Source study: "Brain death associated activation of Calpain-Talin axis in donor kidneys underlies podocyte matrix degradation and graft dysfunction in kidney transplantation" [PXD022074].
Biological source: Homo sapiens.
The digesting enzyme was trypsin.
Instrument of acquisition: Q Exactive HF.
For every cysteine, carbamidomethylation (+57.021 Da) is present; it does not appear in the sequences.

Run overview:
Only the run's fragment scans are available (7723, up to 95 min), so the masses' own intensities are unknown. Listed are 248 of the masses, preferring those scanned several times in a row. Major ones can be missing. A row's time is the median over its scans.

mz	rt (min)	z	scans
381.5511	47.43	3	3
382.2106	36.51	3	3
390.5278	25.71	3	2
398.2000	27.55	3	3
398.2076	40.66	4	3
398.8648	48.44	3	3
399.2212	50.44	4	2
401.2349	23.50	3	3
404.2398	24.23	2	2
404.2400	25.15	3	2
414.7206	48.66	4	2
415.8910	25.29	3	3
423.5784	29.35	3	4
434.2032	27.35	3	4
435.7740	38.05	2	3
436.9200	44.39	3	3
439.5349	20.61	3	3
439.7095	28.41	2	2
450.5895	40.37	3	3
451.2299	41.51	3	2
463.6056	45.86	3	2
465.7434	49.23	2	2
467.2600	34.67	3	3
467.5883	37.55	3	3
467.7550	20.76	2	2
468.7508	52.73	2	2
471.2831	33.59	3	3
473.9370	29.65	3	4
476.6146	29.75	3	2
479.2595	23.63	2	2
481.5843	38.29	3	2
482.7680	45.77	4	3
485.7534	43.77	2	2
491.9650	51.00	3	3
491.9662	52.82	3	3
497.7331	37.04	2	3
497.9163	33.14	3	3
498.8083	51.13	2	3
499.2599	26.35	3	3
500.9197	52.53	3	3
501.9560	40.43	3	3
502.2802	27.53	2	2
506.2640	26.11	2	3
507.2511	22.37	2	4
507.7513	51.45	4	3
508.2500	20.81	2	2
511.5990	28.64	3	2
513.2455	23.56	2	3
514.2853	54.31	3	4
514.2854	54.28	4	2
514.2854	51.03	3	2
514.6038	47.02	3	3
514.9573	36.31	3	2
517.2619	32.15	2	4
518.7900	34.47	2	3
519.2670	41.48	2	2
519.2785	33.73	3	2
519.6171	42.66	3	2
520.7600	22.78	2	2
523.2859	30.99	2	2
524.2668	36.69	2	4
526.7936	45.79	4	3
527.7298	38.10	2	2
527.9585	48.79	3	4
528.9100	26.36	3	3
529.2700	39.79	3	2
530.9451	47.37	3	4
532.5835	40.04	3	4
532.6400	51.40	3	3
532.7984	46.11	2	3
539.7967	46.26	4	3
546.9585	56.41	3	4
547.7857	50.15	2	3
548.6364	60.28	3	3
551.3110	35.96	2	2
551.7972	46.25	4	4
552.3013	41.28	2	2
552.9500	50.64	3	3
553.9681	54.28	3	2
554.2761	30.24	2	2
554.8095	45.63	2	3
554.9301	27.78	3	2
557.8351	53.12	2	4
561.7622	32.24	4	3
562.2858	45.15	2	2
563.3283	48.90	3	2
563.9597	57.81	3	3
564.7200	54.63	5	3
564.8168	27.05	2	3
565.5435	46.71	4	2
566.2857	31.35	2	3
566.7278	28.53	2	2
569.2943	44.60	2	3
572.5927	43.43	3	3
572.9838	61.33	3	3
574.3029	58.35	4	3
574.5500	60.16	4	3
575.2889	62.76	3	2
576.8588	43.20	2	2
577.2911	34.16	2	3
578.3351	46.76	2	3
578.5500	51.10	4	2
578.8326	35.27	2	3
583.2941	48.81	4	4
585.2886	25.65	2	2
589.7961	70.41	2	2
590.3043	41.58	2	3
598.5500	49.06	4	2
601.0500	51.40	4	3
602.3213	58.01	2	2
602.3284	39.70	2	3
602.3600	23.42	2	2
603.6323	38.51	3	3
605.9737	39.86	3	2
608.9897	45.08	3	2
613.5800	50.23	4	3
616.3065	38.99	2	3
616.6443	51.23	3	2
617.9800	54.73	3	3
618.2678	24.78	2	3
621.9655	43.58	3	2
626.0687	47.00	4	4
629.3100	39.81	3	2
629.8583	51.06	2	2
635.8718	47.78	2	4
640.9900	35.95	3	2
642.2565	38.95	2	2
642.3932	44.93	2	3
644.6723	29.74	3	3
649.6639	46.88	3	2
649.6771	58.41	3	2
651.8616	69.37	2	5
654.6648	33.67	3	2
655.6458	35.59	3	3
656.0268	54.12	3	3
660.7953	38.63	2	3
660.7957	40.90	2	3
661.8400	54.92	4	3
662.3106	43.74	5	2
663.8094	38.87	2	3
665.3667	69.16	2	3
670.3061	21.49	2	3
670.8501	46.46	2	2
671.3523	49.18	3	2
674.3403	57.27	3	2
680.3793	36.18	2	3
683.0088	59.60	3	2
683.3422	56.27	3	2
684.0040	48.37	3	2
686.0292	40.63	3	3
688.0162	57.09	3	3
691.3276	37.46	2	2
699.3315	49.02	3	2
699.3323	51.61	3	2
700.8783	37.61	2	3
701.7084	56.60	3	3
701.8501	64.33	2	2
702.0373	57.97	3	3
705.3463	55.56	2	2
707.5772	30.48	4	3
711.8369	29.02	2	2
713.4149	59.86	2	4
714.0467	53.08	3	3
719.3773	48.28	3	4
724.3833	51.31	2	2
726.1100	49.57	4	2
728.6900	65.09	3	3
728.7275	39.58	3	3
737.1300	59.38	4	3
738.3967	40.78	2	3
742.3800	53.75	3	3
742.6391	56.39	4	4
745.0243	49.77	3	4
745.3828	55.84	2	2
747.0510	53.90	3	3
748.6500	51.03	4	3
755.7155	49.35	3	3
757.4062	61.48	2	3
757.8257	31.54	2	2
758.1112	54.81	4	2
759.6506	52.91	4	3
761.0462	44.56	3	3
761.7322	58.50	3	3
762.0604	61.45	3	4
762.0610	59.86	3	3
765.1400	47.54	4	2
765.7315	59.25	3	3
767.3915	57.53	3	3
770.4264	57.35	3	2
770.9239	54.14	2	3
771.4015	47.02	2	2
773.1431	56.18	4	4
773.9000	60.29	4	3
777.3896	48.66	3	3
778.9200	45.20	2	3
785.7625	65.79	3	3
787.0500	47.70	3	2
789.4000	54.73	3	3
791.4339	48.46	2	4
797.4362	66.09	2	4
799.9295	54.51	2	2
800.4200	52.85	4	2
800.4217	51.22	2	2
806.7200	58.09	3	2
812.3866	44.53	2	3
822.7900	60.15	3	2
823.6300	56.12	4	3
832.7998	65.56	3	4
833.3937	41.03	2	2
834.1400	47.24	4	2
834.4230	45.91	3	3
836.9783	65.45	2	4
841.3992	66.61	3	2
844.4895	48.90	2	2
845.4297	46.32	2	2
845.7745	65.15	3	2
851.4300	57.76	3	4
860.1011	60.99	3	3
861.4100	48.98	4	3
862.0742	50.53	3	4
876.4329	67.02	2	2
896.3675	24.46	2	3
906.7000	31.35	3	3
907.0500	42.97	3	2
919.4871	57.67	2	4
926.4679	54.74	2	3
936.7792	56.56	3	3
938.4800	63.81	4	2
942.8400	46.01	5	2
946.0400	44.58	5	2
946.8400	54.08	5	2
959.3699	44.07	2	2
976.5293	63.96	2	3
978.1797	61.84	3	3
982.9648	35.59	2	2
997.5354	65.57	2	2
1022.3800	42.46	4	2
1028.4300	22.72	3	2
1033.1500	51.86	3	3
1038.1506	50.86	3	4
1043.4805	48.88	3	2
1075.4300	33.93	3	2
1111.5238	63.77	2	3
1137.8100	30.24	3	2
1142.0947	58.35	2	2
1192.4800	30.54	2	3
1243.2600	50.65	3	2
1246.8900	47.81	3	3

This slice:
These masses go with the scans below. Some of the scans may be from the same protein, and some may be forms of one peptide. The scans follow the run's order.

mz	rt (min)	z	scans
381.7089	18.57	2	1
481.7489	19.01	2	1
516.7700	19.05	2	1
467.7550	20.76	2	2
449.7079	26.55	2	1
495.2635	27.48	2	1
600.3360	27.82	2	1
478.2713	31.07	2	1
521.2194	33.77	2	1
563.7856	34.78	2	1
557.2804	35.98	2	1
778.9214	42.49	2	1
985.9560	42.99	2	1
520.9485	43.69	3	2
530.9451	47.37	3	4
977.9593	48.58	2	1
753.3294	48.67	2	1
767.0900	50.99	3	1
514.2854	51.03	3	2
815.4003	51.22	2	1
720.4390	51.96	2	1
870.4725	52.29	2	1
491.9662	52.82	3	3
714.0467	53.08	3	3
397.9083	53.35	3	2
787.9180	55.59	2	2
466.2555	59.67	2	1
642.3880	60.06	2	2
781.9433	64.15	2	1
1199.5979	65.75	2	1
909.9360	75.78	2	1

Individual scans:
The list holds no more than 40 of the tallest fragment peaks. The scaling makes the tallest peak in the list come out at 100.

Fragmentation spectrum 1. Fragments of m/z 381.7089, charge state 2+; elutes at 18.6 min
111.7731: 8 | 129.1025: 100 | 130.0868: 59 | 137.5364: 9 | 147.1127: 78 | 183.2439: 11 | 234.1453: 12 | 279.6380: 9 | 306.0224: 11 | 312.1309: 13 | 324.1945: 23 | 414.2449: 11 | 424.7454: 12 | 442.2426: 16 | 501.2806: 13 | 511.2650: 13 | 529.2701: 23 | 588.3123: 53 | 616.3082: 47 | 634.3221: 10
Ion assignments: y1 +K at 147.1127; y2 +S at 234.1453; y6++ at 324.1945; b4 at 442.2426; b5 +S at 529.2701; b6 +S at 616.3082; y1-H2O at 129.1025; y1-NH3 at 130.0868; b3-NH3 at 312.1309; b5-H2O at 511.2650; a4 at 414.2449; a5 at 501.2806; a6 at 588.3123
Best match: DRGLSSK (prob. 0.75) / KQNTGSK (prob. 0.15)
Different peptides fit this precursor.

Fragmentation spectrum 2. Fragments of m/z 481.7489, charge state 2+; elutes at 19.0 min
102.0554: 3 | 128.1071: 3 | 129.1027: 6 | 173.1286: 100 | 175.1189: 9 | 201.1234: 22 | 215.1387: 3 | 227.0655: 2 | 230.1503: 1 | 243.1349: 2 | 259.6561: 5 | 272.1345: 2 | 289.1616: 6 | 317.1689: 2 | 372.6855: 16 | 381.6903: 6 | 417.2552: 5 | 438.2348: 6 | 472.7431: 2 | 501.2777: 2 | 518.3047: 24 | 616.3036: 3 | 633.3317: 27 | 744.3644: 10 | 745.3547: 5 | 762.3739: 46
Ion assignments: y1 +R at 175.1189; y2 +N at 289.1616; y3 +K at 417.2552; y4 +T at 518.3047; y4++ at 259.6561; y5 +D at 633.3317; y5++ at 317.1689; y6 +E at 762.3739; y6++ at 381.6903; y7++ +L at 438.2348; b2 +SL at 201.1234; y2-NH3 at 272.1345; y4-NH3 at 501.2777; y5-NH3 at 616.3036; y6-H2O at 744.3644; y6-NH3 at 745.3547; y6-H2O++ at 372.6855; a2 at 173.1286; precursor-H2O++ at 472.7431; internal LE-CO at 215.1387; internal TK at 230.1503; internal LE at 243.1349; immonium E at 102.0554
Best match: SLEDTKNR (prob. 0.99)

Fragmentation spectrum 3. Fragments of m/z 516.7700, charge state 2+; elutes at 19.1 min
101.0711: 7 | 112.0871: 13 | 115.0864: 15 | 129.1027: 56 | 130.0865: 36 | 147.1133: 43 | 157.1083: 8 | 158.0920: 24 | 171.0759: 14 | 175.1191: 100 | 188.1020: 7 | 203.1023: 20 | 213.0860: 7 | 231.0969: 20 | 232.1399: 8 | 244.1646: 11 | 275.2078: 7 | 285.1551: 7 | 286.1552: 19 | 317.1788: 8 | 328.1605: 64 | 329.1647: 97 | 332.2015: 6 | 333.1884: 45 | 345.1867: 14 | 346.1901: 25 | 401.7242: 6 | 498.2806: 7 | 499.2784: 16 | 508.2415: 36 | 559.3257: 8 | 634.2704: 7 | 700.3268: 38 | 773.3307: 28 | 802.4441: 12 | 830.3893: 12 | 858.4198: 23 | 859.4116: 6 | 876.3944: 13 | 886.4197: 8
Ion assignments: none
Best match: no peptide assigned

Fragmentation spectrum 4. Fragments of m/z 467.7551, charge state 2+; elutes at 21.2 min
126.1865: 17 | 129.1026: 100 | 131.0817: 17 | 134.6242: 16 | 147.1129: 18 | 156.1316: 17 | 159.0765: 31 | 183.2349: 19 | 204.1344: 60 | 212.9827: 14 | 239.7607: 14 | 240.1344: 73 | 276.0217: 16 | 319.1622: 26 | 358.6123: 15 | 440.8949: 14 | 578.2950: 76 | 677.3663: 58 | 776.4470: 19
Ion assignments: y1 +K at 147.1129; y2 +G at 204.1344; y3 +D at 319.1622; y5 +MK at 578.2950; y6 +V at 677.3663; b2 +GT at 159.0765; y1-H2O at 129.1026; b3-H2O at 240.1344; a2 at 131.0817
Best match: GTVVMKDGK (prob. 0.99)

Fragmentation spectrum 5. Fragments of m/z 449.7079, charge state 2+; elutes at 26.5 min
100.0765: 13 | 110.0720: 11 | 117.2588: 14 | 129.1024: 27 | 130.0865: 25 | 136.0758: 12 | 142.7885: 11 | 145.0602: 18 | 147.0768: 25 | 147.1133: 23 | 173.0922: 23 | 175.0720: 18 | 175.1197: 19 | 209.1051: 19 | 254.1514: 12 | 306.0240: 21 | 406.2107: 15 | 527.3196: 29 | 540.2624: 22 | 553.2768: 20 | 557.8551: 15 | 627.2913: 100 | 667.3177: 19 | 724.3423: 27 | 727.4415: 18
Ion assignments: y1 +R at 175.1197; y4 +YAM at 540.2624; y5 +S at 627.2913; y6 +P at 724.3423; b2 +SS at 175.0720; a2 at 147.0768; immonium Y at 136.0758
Best match: SSPSYAMR (prob. 0.85) / GSSNFCVK (prob. 0.05)
Different peptides fit this precursor.

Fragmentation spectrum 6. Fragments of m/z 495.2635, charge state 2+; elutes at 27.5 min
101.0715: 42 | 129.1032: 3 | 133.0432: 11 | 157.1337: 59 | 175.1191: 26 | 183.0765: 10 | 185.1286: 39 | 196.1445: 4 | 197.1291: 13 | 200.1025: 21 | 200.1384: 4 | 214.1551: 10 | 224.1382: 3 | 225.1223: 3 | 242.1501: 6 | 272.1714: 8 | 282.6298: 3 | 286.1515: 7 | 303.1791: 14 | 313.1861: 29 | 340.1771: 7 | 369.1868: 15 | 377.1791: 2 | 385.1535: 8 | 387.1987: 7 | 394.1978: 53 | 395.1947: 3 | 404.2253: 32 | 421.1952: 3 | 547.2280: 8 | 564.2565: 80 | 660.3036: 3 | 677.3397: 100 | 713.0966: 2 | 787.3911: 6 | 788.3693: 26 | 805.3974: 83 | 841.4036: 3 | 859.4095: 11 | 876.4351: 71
Ion assignments: y1 +R at 175.1191; y2 +Q at 303.1791; y3 +T at 404.2253; y4 +C at 564.2565; y4++ at 282.6298; y5 +L at 677.3397; y6 +Q at 805.3974; y7 +A at 876.4351; b2 +IA at 185.1286; b3 +Q at 313.1861; y2-NH3 at 286.1515; y3-NH3 at 387.1987; y4-NH3 at 547.2280; y6-H2O at 787.3911; y6-NH3 at 788.3693; y6-H2O++ at 394.1978; y7-NH3 at 859.4095; a2 at 157.1337; internal AQ at 200.1025; internal QL-CO at 214.1551; internal QL at 242.1501; immonium Q at 101.0715; immonium C(cam) at 133.0432
Best match: IAQLCTQR (prob. 0.99)

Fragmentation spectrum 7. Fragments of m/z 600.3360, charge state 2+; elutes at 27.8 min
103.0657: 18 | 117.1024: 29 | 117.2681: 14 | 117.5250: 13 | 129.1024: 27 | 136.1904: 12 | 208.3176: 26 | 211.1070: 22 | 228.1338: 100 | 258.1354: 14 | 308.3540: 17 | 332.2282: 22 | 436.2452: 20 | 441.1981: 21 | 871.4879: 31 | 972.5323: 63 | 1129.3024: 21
Ion assignments: y3 +KGK at 332.2282; y8 at 871.4879; y8++ at 436.2452; y9 +T at 972.5323; b2 +VQ at 228.1338; y1-H2O at 129.1024; b2-NH3 at 211.1070; internal PEVD at 441.1981
Best match: VQTPEVDVKGK (prob. 0.90)

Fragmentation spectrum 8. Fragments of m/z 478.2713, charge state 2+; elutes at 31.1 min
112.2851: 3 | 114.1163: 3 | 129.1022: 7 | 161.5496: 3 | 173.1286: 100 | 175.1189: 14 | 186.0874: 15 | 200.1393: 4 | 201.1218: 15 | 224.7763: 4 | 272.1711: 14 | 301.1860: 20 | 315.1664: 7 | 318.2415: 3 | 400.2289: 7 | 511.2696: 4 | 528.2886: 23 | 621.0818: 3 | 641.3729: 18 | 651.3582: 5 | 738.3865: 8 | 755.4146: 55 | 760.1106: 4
Ion assignments: y1 +R at 175.1189; y2 +P at 272.1711; y3 +Q at 400.2289; y4 +Q at 528.2886; y5 +L at 641.3729; y6 +N at 755.4146; b2 +SI at 201.1218; b3 +N at 315.1664; y6-NH3 at 738.3865; a2 at 173.1286
Best match: SINLQQPR (prob. 0.99)

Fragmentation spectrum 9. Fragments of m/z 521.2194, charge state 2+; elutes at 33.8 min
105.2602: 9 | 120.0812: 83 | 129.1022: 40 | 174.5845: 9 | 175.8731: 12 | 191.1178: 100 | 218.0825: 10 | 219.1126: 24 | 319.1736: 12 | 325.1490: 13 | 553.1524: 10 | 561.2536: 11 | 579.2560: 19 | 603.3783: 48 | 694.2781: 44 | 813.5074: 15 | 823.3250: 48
Ion assignments: y3 +SGR at 319.1736; y5 +EM at 579.2560; y6 +D at 694.2781; y7 +E at 823.3250; b2 +AF at 219.1126; a2 at 191.1178; immonium F at 120.0812
Best match: AFEDEMSGR (prob. 0.99)

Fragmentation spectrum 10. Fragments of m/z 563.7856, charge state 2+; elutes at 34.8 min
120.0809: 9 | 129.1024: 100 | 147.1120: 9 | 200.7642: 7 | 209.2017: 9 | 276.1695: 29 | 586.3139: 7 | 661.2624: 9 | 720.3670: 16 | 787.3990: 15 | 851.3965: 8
Ion assignments: y1 +K at 147.1120; y6 at 720.3670; y7 +M at 851.3965; b2 +FK at 276.1695; y1-H2O at 129.1024; y7-CH4SO at 787.3990; immonium F at 120.0809
Best match: FKMPEM[Oxidation]SIK (prob. 0.85) / none of these (prob. 0.15)

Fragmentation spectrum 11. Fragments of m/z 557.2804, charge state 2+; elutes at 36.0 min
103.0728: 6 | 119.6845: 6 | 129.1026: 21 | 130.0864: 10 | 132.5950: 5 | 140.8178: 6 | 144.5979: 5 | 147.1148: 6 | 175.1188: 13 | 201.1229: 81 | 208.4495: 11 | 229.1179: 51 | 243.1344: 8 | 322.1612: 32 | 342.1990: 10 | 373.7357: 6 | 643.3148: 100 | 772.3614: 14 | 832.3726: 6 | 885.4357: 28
Ion assignments: y1 +R at 175.1188; y5 at 643.3148; y5++ at 322.1612; y6 +E at 772.3614; y7 +L at 885.4357; b2 +DI at 229.1179; b3 +L at 342.1990; a2 at 201.1229; internal LE at 243.1344
Best match: DILEPQNER (prob. 0.99)

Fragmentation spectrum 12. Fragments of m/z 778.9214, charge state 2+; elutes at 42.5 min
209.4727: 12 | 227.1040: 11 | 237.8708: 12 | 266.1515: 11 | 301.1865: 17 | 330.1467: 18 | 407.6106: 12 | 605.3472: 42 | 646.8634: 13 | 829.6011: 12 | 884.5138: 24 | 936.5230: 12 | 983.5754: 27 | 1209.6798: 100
Ion assignments: y3 +GPK at 301.1865; y8 at 884.5138; y9 +V at 983.5754; y11 +PE at 1209.6798; y11++ at 605.3472; b3-H2O at 330.1467; internal PE at 227.1040
Best match: ISM[Oxidation]PEVDLNLKGPK (prob. 0.90)

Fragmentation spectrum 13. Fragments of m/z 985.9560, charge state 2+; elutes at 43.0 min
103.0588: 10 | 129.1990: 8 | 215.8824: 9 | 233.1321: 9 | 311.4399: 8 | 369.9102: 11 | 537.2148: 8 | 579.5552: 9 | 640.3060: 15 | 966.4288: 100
Ion assignments: y5 at 640.3060; y8 +PND at 966.4288; b4 at 537.2148
Best match: FNQM[Oxidation]LNQIPNDYQSSR (prob. 0.60) / none of these (prob. 0.40)

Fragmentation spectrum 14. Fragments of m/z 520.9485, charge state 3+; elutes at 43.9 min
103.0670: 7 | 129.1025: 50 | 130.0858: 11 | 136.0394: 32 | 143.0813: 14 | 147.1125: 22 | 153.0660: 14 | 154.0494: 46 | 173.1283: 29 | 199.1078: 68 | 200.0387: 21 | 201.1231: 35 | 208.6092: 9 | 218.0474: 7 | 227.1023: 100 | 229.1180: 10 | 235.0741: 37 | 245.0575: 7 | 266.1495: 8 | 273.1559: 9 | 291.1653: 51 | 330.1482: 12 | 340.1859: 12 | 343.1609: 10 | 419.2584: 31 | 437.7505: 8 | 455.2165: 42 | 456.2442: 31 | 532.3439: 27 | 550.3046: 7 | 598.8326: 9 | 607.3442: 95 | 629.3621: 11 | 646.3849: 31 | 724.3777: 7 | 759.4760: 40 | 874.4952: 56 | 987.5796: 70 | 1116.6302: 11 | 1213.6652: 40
Ion assignments: y1 +K at 147.1125; y3 +GS at 291.1653; y4 +K at 419.2584; y5 +L at 532.3439; y6 +N at 646.3849; y7 +L at 759.4760; y8 +D at 874.4952; y8++ at 437.7505; y9 +I at 987.5796; y10 +E at 1116.6302; y11 +P at 1213.6652; y11++ at 607.3442; y13++ +SM[Oxidation] at 724.3777; b2 +IS at 201.1231; y1-H2O at 129.1025; y1-NH3 at 130.0858; y3-H2O at 273.1559; y6-NH3 at 629.3621; y10-NH3++ at 550.3046; y11-NH3++ at 598.8326; b3-H2O at 330.1482; a2 at 173.1283; internal PE-CO at 199.1078; internal PE at 227.1023; internal ID at 229.1180; internal SM[Oxidation] at 235.0741; internal PEI at 340.1859; internal DLN at 343.1609; internal IDLN at 456.2442
Best match: ISM[Oxidation]PEIDLNLKGSK (prob. 0.99)

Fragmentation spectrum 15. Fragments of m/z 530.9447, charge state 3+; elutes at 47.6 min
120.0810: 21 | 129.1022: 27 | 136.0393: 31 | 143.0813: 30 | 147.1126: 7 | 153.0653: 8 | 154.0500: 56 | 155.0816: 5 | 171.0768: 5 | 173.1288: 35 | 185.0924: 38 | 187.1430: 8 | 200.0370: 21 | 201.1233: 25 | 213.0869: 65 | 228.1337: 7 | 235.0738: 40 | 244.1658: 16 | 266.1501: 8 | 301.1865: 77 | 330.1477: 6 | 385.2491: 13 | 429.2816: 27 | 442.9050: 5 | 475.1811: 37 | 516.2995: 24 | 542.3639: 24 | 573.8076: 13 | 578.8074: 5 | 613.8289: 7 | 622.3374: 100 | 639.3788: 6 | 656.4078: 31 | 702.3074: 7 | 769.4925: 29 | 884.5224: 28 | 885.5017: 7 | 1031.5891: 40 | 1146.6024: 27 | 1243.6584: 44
Ion assignments: y1 +K at 147.1126; y2 +P at 244.1658; y3 +G at 301.1865; y4 +K at 429.2816; y5 +L at 542.3639; y6 +N at 656.4078; y7 +L at 769.4925; y7++ at 385.2491; y8 +D at 884.5224; y9 +F at 1031.5891; y9++ at 516.2995; y10 +D at 1146.6024; y10++ at 573.8076; y11 +P at 1243.6584; y11++ at 622.3374; b2 +IS at 201.1233; y1-H2O at 129.1022; y6-NH3 at 639.3788; y11-NH3++ at 613.8289; b3-H2O at 330.1477; a2 at 173.1288; internal GP at 155.0816; internal PD-CO at 185.0924; internal PD at 213.0869; internal LN at 228.1337; internal SM[Oxidation] at 235.0738; internal PDFD at 475.1811; internal PDFDLN at 702.3074; immonium F at 120.0810
Best match: ISM[Oxidation]PDFDLNLKGPK (prob. 0.99)

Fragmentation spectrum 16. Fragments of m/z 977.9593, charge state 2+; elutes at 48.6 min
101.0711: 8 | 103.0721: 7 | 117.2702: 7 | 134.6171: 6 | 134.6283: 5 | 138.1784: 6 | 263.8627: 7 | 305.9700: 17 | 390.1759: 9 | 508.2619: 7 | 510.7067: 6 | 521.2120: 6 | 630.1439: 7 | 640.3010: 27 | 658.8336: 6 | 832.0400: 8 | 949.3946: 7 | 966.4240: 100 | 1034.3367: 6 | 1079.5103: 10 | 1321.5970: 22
Ion assignments: y5 at 640.3010; y8 +PND at 966.4240; y9 +I at 1079.5103; y11 +NQ at 1321.5970; b3 +FNQ at 390.1759; b4 +M at 521.2120; y8-NH3 at 949.3946; immonium Q at 101.0711
Best match: FNQMLNQIPNDYQSSR (prob. 0.90)

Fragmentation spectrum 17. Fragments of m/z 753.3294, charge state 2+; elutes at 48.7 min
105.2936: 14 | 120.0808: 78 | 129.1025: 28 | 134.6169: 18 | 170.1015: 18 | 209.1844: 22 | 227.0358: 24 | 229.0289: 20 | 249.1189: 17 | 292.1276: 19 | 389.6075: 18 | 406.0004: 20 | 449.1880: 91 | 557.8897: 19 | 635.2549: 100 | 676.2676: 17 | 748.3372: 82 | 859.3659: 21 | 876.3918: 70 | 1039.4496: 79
Ion assignments: y3 +CNR at 449.1880; y5 +AD at 635.2549; y6 +I at 748.3372; y7 +Q at 876.3918; y8 +Y at 1039.4496; y7-NH3 at 859.3659; internal FT at 249.1189; internal YQ at 292.1276; immonium F at 120.0808
Best match: MSFTYQIADCNR (prob. 0.90)

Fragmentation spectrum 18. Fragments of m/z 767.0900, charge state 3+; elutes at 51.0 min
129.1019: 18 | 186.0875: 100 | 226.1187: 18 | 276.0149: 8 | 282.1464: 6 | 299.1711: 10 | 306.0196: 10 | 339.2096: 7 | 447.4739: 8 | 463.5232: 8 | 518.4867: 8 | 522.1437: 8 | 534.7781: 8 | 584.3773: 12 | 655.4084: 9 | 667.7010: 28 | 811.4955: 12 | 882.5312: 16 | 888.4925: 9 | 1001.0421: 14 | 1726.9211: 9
Ion assignments: none
Best match: unknown

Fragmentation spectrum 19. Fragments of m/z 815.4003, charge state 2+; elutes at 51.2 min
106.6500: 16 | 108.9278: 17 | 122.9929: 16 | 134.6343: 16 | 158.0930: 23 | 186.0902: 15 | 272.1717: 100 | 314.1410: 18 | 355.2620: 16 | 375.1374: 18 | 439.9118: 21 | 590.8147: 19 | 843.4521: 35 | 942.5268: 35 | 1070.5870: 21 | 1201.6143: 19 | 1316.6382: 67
Ion assignments: y2 +PR at 272.1717; y7 at 843.4521; y8 +V at 942.5268; y9 +Q at 1070.5870; y10 +M at 1201.6143; y11 +D at 1316.6382; b2 +NA at 186.0902; b3 +Q at 314.1410; a2 at 158.0930
Best match: NAQDMQVDETLIPR (prob. 0.99)

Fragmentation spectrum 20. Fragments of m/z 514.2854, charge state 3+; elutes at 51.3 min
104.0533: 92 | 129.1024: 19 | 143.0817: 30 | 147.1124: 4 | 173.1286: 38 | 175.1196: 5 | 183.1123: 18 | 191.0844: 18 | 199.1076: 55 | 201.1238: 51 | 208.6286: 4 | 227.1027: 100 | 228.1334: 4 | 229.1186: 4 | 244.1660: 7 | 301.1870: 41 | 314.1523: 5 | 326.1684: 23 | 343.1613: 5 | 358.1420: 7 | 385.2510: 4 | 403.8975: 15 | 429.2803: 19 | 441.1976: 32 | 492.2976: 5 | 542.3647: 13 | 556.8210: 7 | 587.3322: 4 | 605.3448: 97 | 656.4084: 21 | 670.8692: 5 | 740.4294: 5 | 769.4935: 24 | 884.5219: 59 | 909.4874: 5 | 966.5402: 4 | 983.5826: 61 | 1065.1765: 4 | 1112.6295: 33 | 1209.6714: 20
Compared with scan 12, this peptide measures about 15.99 Da lighter. Shared peaks include scan 12's y3, y8, y9, y11 and y11++.
Ion assignments: y1 +K at 147.1124; y2 +P at 244.1660; y3 +G at 301.1870; y4 +K at 429.2803; y5 +L at 542.3647; y6 +N at 656.4084; y7 +L at 769.4935; y7++ at 385.2510; y8 +D at 884.5219; y9 +V at 983.5826; y9++ at 492.2976; y10 +E at 1112.6295; y10++ at 556.8210; y11 +P at 1209.6714; y11++ at 605.3448; y11+++ at 403.8975; y12++ +M at 670.8692; b2 +IS at 201.1238; y1-H2O at 129.1024; b2-H2O at 183.1123; b3-H2O at 314.1523; a2 at 173.1286; internal PE-CO at 199.1076; internal PE at 227.1027; internal LN at 228.1334; internal EV at 229.1186; internal PEV at 326.1684; internal DLN at 343.1613; internal MPE at 358.1420; internal PEVD at 441.1976; immonium M at 104.0533
Best match: ISMPEVDLNLKGPK (prob. 0.95)

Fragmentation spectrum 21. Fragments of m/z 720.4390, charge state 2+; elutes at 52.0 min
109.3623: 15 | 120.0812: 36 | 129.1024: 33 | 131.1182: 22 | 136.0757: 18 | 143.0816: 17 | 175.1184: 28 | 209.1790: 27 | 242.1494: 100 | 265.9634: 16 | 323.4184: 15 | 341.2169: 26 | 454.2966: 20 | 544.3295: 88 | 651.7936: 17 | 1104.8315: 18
Ion assignments: y1 +R at 175.1184; y5 at 544.3295; b2 +LQ at 242.1494; b3 +V at 341.2169; b4 +L at 454.2966
Best match: LQVLLLTDGVGRR (prob. 0.90)

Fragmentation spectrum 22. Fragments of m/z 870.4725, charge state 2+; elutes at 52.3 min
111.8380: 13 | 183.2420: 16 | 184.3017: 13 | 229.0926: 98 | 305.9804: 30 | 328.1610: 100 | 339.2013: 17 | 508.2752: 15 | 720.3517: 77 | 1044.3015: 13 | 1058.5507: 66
Ion assignments: y4 at 508.2752; y6 +PD at 720.3517; y9 +PLQ at 1058.5507; b2 +NN at 229.0926; b3 +V at 328.1610; internal LQP at 339.2013
Best match: NNVILQPLQPDTPYK (prob. 0.90)

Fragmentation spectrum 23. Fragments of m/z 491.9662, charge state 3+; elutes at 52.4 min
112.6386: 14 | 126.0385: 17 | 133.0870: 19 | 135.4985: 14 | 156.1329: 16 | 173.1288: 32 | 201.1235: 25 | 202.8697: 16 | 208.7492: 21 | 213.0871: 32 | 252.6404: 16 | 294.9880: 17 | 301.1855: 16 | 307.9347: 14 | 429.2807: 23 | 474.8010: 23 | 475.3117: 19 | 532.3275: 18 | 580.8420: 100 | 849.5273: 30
Ion assignments: y3 +GPK at 301.1855; y4 +K at 429.2807; y8 at 849.5273; y9++ +V at 474.8010; y11++ +PD at 580.8420; b2 +IS at 201.1235; a2 at 173.1288; internal PD at 213.0871
Best match: ISIPDVGLHLKGPK (prob. 0.90)

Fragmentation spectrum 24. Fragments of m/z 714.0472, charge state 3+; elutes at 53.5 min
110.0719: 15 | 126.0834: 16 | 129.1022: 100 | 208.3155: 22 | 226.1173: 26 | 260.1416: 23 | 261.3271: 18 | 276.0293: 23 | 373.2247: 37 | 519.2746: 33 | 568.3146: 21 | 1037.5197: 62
Ion assignments: y5 at 568.3146; y10 at 1037.5197; y10++ at 519.2746; b2 +MK at 260.1416; b3 +L at 373.2247; y1-H2O at 129.1022; internal PQ at 226.1173; immonium H at 110.0719
Best match: MKLPQFGISTPGSDLHVNAK (prob. 0.60) / none of these (prob. 0.40)

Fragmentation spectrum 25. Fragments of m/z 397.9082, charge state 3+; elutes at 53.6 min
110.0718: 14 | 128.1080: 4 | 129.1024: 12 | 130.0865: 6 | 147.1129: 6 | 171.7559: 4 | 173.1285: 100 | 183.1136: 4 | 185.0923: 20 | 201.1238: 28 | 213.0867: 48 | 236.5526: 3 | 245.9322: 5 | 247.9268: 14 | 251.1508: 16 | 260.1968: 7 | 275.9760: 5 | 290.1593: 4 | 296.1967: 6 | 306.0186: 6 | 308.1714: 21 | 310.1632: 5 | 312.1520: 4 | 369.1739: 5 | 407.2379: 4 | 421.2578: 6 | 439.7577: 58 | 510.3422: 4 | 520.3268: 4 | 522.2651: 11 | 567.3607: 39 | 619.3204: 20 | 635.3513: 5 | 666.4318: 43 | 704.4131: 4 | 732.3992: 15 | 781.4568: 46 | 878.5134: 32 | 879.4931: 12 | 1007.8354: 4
Relative to scan 23, this peptide measures about 282.17 Da lighter. The peaks in common include that scan's b2. Moved by the same mass, divided by the ion's charge: that scan's y8 to 567.3607 (y5 here), y11++ to 439.7577 (y8++ here).
Ion assignments: y1 +K at 147.1129; y2 +L at 260.1968; y4 +LH at 510.3422; y5 +G at 567.3607; y6 +V at 666.4318; y7 +D at 781.4568; y8 +P at 878.5134; y8++ at 439.7577; b2 +IS at 201.1238; y1-H2O at 129.1024; y1-NH3 at 130.0865; b2-H2O at 183.1136; b3-H2O at 296.1967; a2 at 173.1285; internal PD-CO at 185.0923; internal PD at 213.0867; internal LH at 251.1508; internal GLH at 308.1714; internal PDVG at 369.1739; internal VGLH at 407.2379; internal GLHL at 421.2578; internal PDVGLH at 619.3204; immonium H at 110.0718
Best match: ISIPDVGLHLK (prob. 0.99)

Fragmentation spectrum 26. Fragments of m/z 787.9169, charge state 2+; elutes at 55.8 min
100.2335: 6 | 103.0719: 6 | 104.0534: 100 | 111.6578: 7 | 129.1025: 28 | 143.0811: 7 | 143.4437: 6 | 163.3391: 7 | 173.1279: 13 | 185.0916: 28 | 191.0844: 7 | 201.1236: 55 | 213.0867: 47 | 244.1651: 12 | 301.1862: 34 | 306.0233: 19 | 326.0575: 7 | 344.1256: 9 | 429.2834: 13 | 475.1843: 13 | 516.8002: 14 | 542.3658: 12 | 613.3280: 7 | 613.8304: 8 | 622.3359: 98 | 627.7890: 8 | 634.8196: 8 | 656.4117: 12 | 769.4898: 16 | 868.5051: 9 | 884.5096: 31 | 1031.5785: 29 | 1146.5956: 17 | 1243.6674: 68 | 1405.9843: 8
Compared with scan 15, the neutral mass is about 15.99 Da lighter. Recurring here: that scan's y5, y6, y7, y8, y9, y10, y11 and y11++.
Ion assignments: y2 +PK at 244.1651; y3 +G at 301.1862; y4 +K at 429.2834; y5 +L at 542.3658; y6 +N at 656.4117; y7 +L at 769.4898; y8 +D at 884.5096; y9 +F at 1031.5785; y10 +D at 1146.5956; y11 +P at 1243.6674; y11++ at 622.3359; b2 +IS at 201.1236; y1-H2O at 129.1025; y11-H2O++ at 613.3280; y11-NH3++ at 613.8304; a2 at 173.1279; internal PD-CO at 185.0916; internal PD at 213.0867; internal MPD at 344.1256; internal PDFD at 475.1843; immonium M at 104.0534
Best match: ISMPDFDLNLKGPK (prob. 0.99)

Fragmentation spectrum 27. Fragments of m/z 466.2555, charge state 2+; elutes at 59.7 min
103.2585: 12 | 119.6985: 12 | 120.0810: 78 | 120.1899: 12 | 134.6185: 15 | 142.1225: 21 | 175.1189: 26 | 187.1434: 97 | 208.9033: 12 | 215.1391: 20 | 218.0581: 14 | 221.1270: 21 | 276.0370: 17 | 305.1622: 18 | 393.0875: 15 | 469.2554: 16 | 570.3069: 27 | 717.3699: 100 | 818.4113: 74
Ion assignments: y1 +R at 175.1189; y3 +FF at 469.2554; y4 +T at 570.3069; y5 +F at 717.3699; y6 +T at 818.4113; b2 +IT at 215.1391; y2-NH3 at 305.1622; a2 at 187.1434; immonium F at 120.0810
Best match: ITFTFFR (prob. 0.99)

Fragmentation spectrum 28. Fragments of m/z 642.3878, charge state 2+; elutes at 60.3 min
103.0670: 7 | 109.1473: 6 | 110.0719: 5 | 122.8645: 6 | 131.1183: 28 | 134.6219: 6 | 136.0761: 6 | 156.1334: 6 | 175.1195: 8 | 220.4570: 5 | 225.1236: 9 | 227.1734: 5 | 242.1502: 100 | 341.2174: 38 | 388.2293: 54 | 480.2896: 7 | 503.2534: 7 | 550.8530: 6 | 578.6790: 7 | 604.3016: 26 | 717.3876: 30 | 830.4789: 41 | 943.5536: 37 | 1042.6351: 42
Compared with scan 21, the neutral mass is about 156.10 Da lighter. Recurring here: scan 21's b2, b3 and y1. Moved by the same mass: that scan's y5 to 388.2293 (y4 here).
Ion assignments: y1 +R at 175.1195; y4 +GVG at 388.2293; y5 +D at 503.2534; y6 +T at 604.3016; y7 +L at 717.3876; y8 +L at 830.4789; y9 +L at 943.5536; y10 +V at 1042.6351; b2 +LQ at 242.1502; b3 +V at 341.2174; b2-NH3 at 225.1236; internal LL at 227.1734
Best match: LQVLLLTDGVGR (prob. 0.99)

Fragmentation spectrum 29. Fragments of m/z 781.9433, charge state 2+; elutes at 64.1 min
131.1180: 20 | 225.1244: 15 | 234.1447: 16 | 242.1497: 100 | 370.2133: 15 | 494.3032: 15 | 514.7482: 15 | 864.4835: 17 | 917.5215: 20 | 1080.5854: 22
Ion assignments: y2 +SK at 234.1447; y8 at 917.5215; y9 +Y at 1080.5854; b2 +LQ at 242.1497; b2-NH3 at 225.1244
Best match: LQLQYTLQELVSK (prob. 0.90)

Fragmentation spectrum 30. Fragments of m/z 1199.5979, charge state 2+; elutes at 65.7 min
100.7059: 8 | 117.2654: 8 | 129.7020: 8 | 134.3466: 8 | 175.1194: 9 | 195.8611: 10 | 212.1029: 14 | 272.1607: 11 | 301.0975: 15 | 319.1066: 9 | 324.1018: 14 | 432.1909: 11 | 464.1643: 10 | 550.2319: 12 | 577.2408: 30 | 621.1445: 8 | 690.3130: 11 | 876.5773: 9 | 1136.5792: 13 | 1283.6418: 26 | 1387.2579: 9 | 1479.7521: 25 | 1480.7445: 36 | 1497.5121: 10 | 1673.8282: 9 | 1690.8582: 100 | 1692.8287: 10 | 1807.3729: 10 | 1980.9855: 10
Ion assignments: y1 +R at 175.1194; y9 at 1136.5792; y10 +F at 1283.6418; y12 +PV at 1479.7521; y14 +PN at 1690.8582; b2 +YC at 324.1018; y14-NH3 at 1673.8282; b4-H2O at 464.1643; b5-H2O at 577.2408; internal PN at 212.1029; internal GTL at 272.1607; internal CGT-H2O at 301.0975; internal CGT at 319.1066; internal CGTL at 432.1909; y12 isotope at 1480.7445
Best match: YCGTLLPNPVFSQNNELYLR (prob. 0.90)

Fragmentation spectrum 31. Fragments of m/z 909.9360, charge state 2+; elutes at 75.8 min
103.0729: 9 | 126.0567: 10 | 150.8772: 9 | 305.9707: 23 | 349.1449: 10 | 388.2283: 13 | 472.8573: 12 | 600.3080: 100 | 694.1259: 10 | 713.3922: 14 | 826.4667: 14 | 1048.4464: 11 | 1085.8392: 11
Ion assignments: b6 at 600.3080; b7 +I at 713.3922; b8 +L at 826.4667
Best match: ADDKVAILTDDEEEQK (prob. 0.60) / none of these (prob. 0.40)

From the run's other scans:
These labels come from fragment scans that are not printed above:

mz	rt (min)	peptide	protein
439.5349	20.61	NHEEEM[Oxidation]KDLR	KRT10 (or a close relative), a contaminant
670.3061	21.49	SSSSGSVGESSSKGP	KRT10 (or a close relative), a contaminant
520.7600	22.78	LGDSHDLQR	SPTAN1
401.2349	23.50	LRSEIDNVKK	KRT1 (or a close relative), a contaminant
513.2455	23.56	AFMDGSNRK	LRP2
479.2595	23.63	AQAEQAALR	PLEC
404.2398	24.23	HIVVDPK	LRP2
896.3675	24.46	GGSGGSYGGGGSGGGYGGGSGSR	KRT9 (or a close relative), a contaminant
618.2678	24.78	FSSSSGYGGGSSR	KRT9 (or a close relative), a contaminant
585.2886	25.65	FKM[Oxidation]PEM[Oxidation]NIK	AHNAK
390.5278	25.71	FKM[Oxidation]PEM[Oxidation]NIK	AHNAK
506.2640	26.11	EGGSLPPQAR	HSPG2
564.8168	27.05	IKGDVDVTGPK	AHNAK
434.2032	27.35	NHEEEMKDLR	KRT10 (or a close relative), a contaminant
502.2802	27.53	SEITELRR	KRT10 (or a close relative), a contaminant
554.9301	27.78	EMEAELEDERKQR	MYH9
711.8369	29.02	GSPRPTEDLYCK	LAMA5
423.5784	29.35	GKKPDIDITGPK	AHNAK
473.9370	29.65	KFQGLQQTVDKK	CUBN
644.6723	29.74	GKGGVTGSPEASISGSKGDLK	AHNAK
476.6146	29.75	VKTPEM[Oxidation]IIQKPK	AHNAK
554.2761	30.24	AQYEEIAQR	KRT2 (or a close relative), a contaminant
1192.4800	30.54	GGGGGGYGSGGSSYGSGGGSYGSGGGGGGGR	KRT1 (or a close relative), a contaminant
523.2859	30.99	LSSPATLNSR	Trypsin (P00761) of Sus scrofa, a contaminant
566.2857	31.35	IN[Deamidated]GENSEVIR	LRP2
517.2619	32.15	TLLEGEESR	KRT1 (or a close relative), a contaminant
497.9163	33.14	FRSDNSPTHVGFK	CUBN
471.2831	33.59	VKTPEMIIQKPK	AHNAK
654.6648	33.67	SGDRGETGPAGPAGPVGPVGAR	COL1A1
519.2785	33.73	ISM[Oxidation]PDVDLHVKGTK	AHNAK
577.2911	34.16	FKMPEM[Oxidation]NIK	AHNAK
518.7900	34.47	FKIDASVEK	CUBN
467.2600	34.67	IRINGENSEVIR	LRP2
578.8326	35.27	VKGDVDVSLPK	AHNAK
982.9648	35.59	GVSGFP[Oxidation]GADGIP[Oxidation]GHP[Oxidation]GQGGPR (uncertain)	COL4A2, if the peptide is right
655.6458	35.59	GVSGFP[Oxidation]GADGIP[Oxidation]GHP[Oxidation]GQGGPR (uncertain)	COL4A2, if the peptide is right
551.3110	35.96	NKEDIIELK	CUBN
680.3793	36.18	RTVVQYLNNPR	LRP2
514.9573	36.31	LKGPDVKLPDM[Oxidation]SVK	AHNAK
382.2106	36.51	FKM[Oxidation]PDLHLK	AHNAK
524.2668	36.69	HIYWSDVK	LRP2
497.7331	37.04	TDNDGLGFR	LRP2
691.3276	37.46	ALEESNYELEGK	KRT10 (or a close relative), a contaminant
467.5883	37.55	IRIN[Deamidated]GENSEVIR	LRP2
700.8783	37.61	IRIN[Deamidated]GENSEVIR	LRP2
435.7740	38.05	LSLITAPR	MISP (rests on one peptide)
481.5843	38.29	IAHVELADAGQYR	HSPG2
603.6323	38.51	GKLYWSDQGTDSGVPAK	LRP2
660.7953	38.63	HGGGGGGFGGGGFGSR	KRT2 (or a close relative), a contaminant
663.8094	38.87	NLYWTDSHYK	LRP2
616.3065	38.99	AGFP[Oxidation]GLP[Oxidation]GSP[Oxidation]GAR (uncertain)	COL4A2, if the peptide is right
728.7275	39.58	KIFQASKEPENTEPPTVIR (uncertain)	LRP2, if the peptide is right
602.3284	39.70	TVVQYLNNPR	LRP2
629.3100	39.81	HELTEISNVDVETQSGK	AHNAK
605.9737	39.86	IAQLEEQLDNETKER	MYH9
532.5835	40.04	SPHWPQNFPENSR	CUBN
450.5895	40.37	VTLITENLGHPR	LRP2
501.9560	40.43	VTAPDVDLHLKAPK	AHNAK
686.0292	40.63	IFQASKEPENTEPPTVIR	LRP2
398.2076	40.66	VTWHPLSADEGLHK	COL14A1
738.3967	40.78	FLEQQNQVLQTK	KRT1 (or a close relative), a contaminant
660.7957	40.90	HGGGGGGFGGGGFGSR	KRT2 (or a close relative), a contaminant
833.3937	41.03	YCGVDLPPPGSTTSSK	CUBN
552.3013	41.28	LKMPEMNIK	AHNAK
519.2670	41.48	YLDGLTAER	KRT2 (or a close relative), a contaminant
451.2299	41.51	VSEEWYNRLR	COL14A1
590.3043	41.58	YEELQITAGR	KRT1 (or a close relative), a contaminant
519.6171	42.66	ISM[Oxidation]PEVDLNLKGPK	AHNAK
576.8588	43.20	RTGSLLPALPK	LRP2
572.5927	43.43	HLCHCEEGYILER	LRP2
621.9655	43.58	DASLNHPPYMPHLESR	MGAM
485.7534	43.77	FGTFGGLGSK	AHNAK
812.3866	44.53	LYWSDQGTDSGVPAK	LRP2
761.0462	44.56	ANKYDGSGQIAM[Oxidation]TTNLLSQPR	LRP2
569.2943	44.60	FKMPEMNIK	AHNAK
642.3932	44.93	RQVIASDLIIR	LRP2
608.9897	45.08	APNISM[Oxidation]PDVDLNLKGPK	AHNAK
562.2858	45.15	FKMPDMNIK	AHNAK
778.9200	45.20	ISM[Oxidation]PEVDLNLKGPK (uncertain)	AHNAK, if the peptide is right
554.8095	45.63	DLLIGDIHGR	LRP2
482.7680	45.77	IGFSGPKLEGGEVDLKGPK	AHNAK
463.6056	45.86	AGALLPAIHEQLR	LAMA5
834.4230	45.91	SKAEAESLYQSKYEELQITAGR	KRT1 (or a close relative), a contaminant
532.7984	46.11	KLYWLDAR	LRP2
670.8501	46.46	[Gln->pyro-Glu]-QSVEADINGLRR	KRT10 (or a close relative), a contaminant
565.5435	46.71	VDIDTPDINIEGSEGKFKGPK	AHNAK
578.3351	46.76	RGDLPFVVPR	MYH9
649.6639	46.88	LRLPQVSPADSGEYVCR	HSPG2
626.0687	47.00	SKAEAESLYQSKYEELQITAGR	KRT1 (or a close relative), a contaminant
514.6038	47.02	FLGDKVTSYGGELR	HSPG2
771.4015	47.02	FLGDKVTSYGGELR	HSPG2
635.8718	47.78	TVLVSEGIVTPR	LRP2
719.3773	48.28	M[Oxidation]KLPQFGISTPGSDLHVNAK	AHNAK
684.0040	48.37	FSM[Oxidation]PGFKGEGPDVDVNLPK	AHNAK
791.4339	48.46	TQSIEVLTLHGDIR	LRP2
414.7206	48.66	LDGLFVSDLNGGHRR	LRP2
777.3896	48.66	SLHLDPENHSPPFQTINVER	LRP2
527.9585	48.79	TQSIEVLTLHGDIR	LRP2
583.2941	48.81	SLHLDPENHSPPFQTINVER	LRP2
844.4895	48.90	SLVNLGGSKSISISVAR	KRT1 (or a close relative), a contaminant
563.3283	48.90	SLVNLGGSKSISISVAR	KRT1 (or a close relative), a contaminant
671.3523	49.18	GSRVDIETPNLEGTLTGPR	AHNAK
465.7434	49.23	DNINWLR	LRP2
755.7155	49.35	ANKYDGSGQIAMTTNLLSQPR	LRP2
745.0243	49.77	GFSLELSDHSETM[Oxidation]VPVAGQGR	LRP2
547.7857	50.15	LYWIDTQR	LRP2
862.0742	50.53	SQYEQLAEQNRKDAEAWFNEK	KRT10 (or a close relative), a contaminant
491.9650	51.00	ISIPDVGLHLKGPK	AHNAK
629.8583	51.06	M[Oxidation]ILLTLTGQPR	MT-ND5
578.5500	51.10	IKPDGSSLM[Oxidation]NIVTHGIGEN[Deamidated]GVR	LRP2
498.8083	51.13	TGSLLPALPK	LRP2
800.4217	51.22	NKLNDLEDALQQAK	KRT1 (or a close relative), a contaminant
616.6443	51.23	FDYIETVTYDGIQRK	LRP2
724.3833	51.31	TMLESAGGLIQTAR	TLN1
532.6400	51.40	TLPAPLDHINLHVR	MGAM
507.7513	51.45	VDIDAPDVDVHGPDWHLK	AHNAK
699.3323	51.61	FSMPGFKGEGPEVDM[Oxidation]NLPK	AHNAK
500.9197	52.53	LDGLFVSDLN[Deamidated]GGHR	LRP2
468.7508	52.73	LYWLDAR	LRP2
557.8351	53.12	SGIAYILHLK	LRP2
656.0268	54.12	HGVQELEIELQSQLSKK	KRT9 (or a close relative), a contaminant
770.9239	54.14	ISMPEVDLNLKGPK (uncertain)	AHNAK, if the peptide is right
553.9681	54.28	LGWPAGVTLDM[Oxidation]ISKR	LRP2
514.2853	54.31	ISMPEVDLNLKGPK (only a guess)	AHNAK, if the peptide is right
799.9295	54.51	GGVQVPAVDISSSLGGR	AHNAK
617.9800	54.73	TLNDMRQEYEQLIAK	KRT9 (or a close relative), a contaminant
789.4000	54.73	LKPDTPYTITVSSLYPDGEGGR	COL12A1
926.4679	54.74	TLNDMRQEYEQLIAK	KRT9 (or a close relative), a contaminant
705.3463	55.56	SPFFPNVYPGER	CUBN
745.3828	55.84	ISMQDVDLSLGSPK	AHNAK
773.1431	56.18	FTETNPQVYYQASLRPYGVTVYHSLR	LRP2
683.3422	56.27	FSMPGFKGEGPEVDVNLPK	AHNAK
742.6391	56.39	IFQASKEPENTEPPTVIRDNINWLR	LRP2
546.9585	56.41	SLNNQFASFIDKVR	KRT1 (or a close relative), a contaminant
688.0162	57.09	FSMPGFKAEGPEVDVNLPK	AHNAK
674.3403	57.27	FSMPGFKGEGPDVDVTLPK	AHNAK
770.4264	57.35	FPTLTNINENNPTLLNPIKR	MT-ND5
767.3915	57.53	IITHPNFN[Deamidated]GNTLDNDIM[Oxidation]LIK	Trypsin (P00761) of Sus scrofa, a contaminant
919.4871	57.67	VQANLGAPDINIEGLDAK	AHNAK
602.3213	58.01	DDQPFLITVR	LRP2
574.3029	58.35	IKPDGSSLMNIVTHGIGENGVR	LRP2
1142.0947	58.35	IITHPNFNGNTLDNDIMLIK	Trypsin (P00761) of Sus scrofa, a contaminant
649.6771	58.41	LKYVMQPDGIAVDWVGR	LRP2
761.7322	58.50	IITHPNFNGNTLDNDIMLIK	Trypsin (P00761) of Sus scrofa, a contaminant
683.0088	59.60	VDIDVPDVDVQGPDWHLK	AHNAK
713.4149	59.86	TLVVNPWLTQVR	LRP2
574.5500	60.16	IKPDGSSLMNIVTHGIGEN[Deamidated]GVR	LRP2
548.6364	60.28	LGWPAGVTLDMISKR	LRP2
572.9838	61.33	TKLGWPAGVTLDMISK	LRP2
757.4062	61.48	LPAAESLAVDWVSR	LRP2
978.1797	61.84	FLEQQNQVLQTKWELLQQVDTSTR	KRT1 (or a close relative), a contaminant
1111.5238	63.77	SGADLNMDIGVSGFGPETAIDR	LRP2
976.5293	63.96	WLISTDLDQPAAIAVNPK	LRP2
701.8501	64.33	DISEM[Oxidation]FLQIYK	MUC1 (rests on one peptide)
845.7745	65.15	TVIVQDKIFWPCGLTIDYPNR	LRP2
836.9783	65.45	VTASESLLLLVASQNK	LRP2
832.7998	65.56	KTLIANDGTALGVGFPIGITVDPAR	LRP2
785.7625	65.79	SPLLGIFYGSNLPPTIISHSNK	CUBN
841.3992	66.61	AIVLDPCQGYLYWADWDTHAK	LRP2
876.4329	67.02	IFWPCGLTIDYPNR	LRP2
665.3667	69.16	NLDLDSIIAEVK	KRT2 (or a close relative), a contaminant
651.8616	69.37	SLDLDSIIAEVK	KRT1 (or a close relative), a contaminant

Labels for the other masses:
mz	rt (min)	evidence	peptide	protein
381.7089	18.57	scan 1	DRGLSSK (uncertain)	-
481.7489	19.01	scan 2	SLEDTKNR	KRT9 (or a close relative), a contaminant
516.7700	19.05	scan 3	no label	-
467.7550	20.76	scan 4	GTVVMKDGK	NNT
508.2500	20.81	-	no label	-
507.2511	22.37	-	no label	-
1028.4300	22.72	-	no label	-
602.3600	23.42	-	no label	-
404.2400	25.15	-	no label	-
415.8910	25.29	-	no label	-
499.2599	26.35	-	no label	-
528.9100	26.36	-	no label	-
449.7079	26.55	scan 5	SSPSYAMR	SYNE2
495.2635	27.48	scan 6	IAQLCTQR	CUBN
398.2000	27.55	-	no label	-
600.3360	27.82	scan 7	VQTPEVDVKGK	AHNAK
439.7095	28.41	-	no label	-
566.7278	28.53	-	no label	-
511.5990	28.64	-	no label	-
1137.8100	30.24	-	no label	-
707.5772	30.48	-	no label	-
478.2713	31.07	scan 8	SINLQQPR	CUBN
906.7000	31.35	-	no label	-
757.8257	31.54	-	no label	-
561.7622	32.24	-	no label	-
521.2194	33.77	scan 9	AFEDEMSGR	SPTBN1
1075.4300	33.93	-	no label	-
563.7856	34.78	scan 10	FKMPEM[Oxidation]SIK	AHNAK
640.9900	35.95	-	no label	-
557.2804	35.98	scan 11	DILEPQNER	LRBA
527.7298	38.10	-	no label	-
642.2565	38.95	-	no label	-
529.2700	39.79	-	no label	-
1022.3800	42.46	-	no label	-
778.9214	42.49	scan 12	ISM[Oxidation]PEVDLNLKGPK	AHNAK
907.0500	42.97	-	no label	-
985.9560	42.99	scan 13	FNQM[Oxidation]LNQIPNDYQSSR (uncertain)	COL12A1, if the peptide is right
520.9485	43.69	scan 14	ISM[Oxidation]PEIDLNLKGSK	AHNAK
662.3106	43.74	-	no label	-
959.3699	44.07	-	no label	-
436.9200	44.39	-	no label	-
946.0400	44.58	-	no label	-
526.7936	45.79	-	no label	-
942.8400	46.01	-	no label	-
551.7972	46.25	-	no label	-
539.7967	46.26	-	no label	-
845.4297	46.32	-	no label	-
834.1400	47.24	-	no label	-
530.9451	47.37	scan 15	ISM[Oxidation]PDFDLNLKGPK	AHNAK
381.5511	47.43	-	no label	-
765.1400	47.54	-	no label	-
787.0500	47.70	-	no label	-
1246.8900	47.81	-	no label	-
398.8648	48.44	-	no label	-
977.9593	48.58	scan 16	FNQMLNQIPNDYQSSR	COL12A1
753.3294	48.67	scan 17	MSFTYQIADCNR	CUBN
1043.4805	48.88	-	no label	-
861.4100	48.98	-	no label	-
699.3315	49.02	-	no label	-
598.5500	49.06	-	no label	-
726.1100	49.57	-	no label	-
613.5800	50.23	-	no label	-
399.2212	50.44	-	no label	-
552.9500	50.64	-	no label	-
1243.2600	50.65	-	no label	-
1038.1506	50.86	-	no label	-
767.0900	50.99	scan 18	no label	-
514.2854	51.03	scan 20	ISMPEVDLNLKGPK	AHNAK
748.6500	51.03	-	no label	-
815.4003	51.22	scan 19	NAQDMQVDETLIPR	SLC17A3
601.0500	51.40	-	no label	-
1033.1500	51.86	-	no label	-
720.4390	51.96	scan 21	LQVLLLTDGVGRR	CUBN
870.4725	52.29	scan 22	NNVILQPLQPDTPYK	COL12A1
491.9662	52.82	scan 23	ISIPDVGLHLKGPK	AHNAK
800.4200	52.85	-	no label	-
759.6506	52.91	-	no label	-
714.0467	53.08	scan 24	MKLPQFGISTPGSDLHVNAK (uncertain)	AHNAK, if the peptide is right
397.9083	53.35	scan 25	ISIPDVGLHLK	AHNAK
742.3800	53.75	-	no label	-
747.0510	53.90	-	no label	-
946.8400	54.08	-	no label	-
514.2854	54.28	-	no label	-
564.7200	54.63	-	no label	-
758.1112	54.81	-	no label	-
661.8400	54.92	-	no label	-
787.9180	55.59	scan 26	ISMPDFDLNLKGPK	AHNAK
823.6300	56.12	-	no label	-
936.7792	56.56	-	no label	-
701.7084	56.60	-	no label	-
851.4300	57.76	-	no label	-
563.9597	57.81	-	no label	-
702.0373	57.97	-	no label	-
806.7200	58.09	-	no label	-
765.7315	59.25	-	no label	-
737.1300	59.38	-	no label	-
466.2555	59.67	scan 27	ITFTFFR	CUBN
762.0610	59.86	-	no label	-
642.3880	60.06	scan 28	LQVLLLTDGVGR	CUBN
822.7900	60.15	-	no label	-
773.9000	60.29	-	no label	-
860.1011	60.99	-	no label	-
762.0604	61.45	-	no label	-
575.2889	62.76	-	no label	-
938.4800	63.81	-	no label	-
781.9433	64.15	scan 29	LQLQYTLQELVSK	SYNE2
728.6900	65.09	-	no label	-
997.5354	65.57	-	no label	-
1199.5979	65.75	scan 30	YCGTLLPNPVFSQNNELYLR	CUBN
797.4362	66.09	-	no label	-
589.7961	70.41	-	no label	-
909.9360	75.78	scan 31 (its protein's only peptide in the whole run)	ADDKVAILTDDEEEQK (uncertain)	MFSD6, if the peptide is right (rests on one peptide)

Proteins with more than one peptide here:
- Scans 5 and 29: 2 peptides of Nesprin-2 (SYNE2, Q8WXH0). These scans cover residues 3327-3339 and 3682-3689 of its 6885 residues.
- Scans 6, 8, 17, 21, 27, 28 and 30: 7 peptides of Cubilin (CUBN, O60494). These scans cover residues 36-43, 514-520, 1366-1378, 1462-1469, 3386-3397 and 3469-3488 of its 3623 residues.
- Scans 7, 10, 12, 14, 15, 20, 23, 25 and 26: 7 peptides of Neuroblast differentiation-associated protein AHNAK (AHNAK, Q09666). These scans cover residues 1439-1447, 1451-1464, 3293-3306, 3364-3374, 3671-3684 and 4129-4142 of its 5890 residues. Scan 24 may belong here too.
- Scans 16 and 22: 2 peptides of Collagen alpha-1(XII) chain (COL12A1, Q99715). These scans cover residues 2078-2092 and 2923-2938 of its 3063 residues. Scan 13 may belong here too.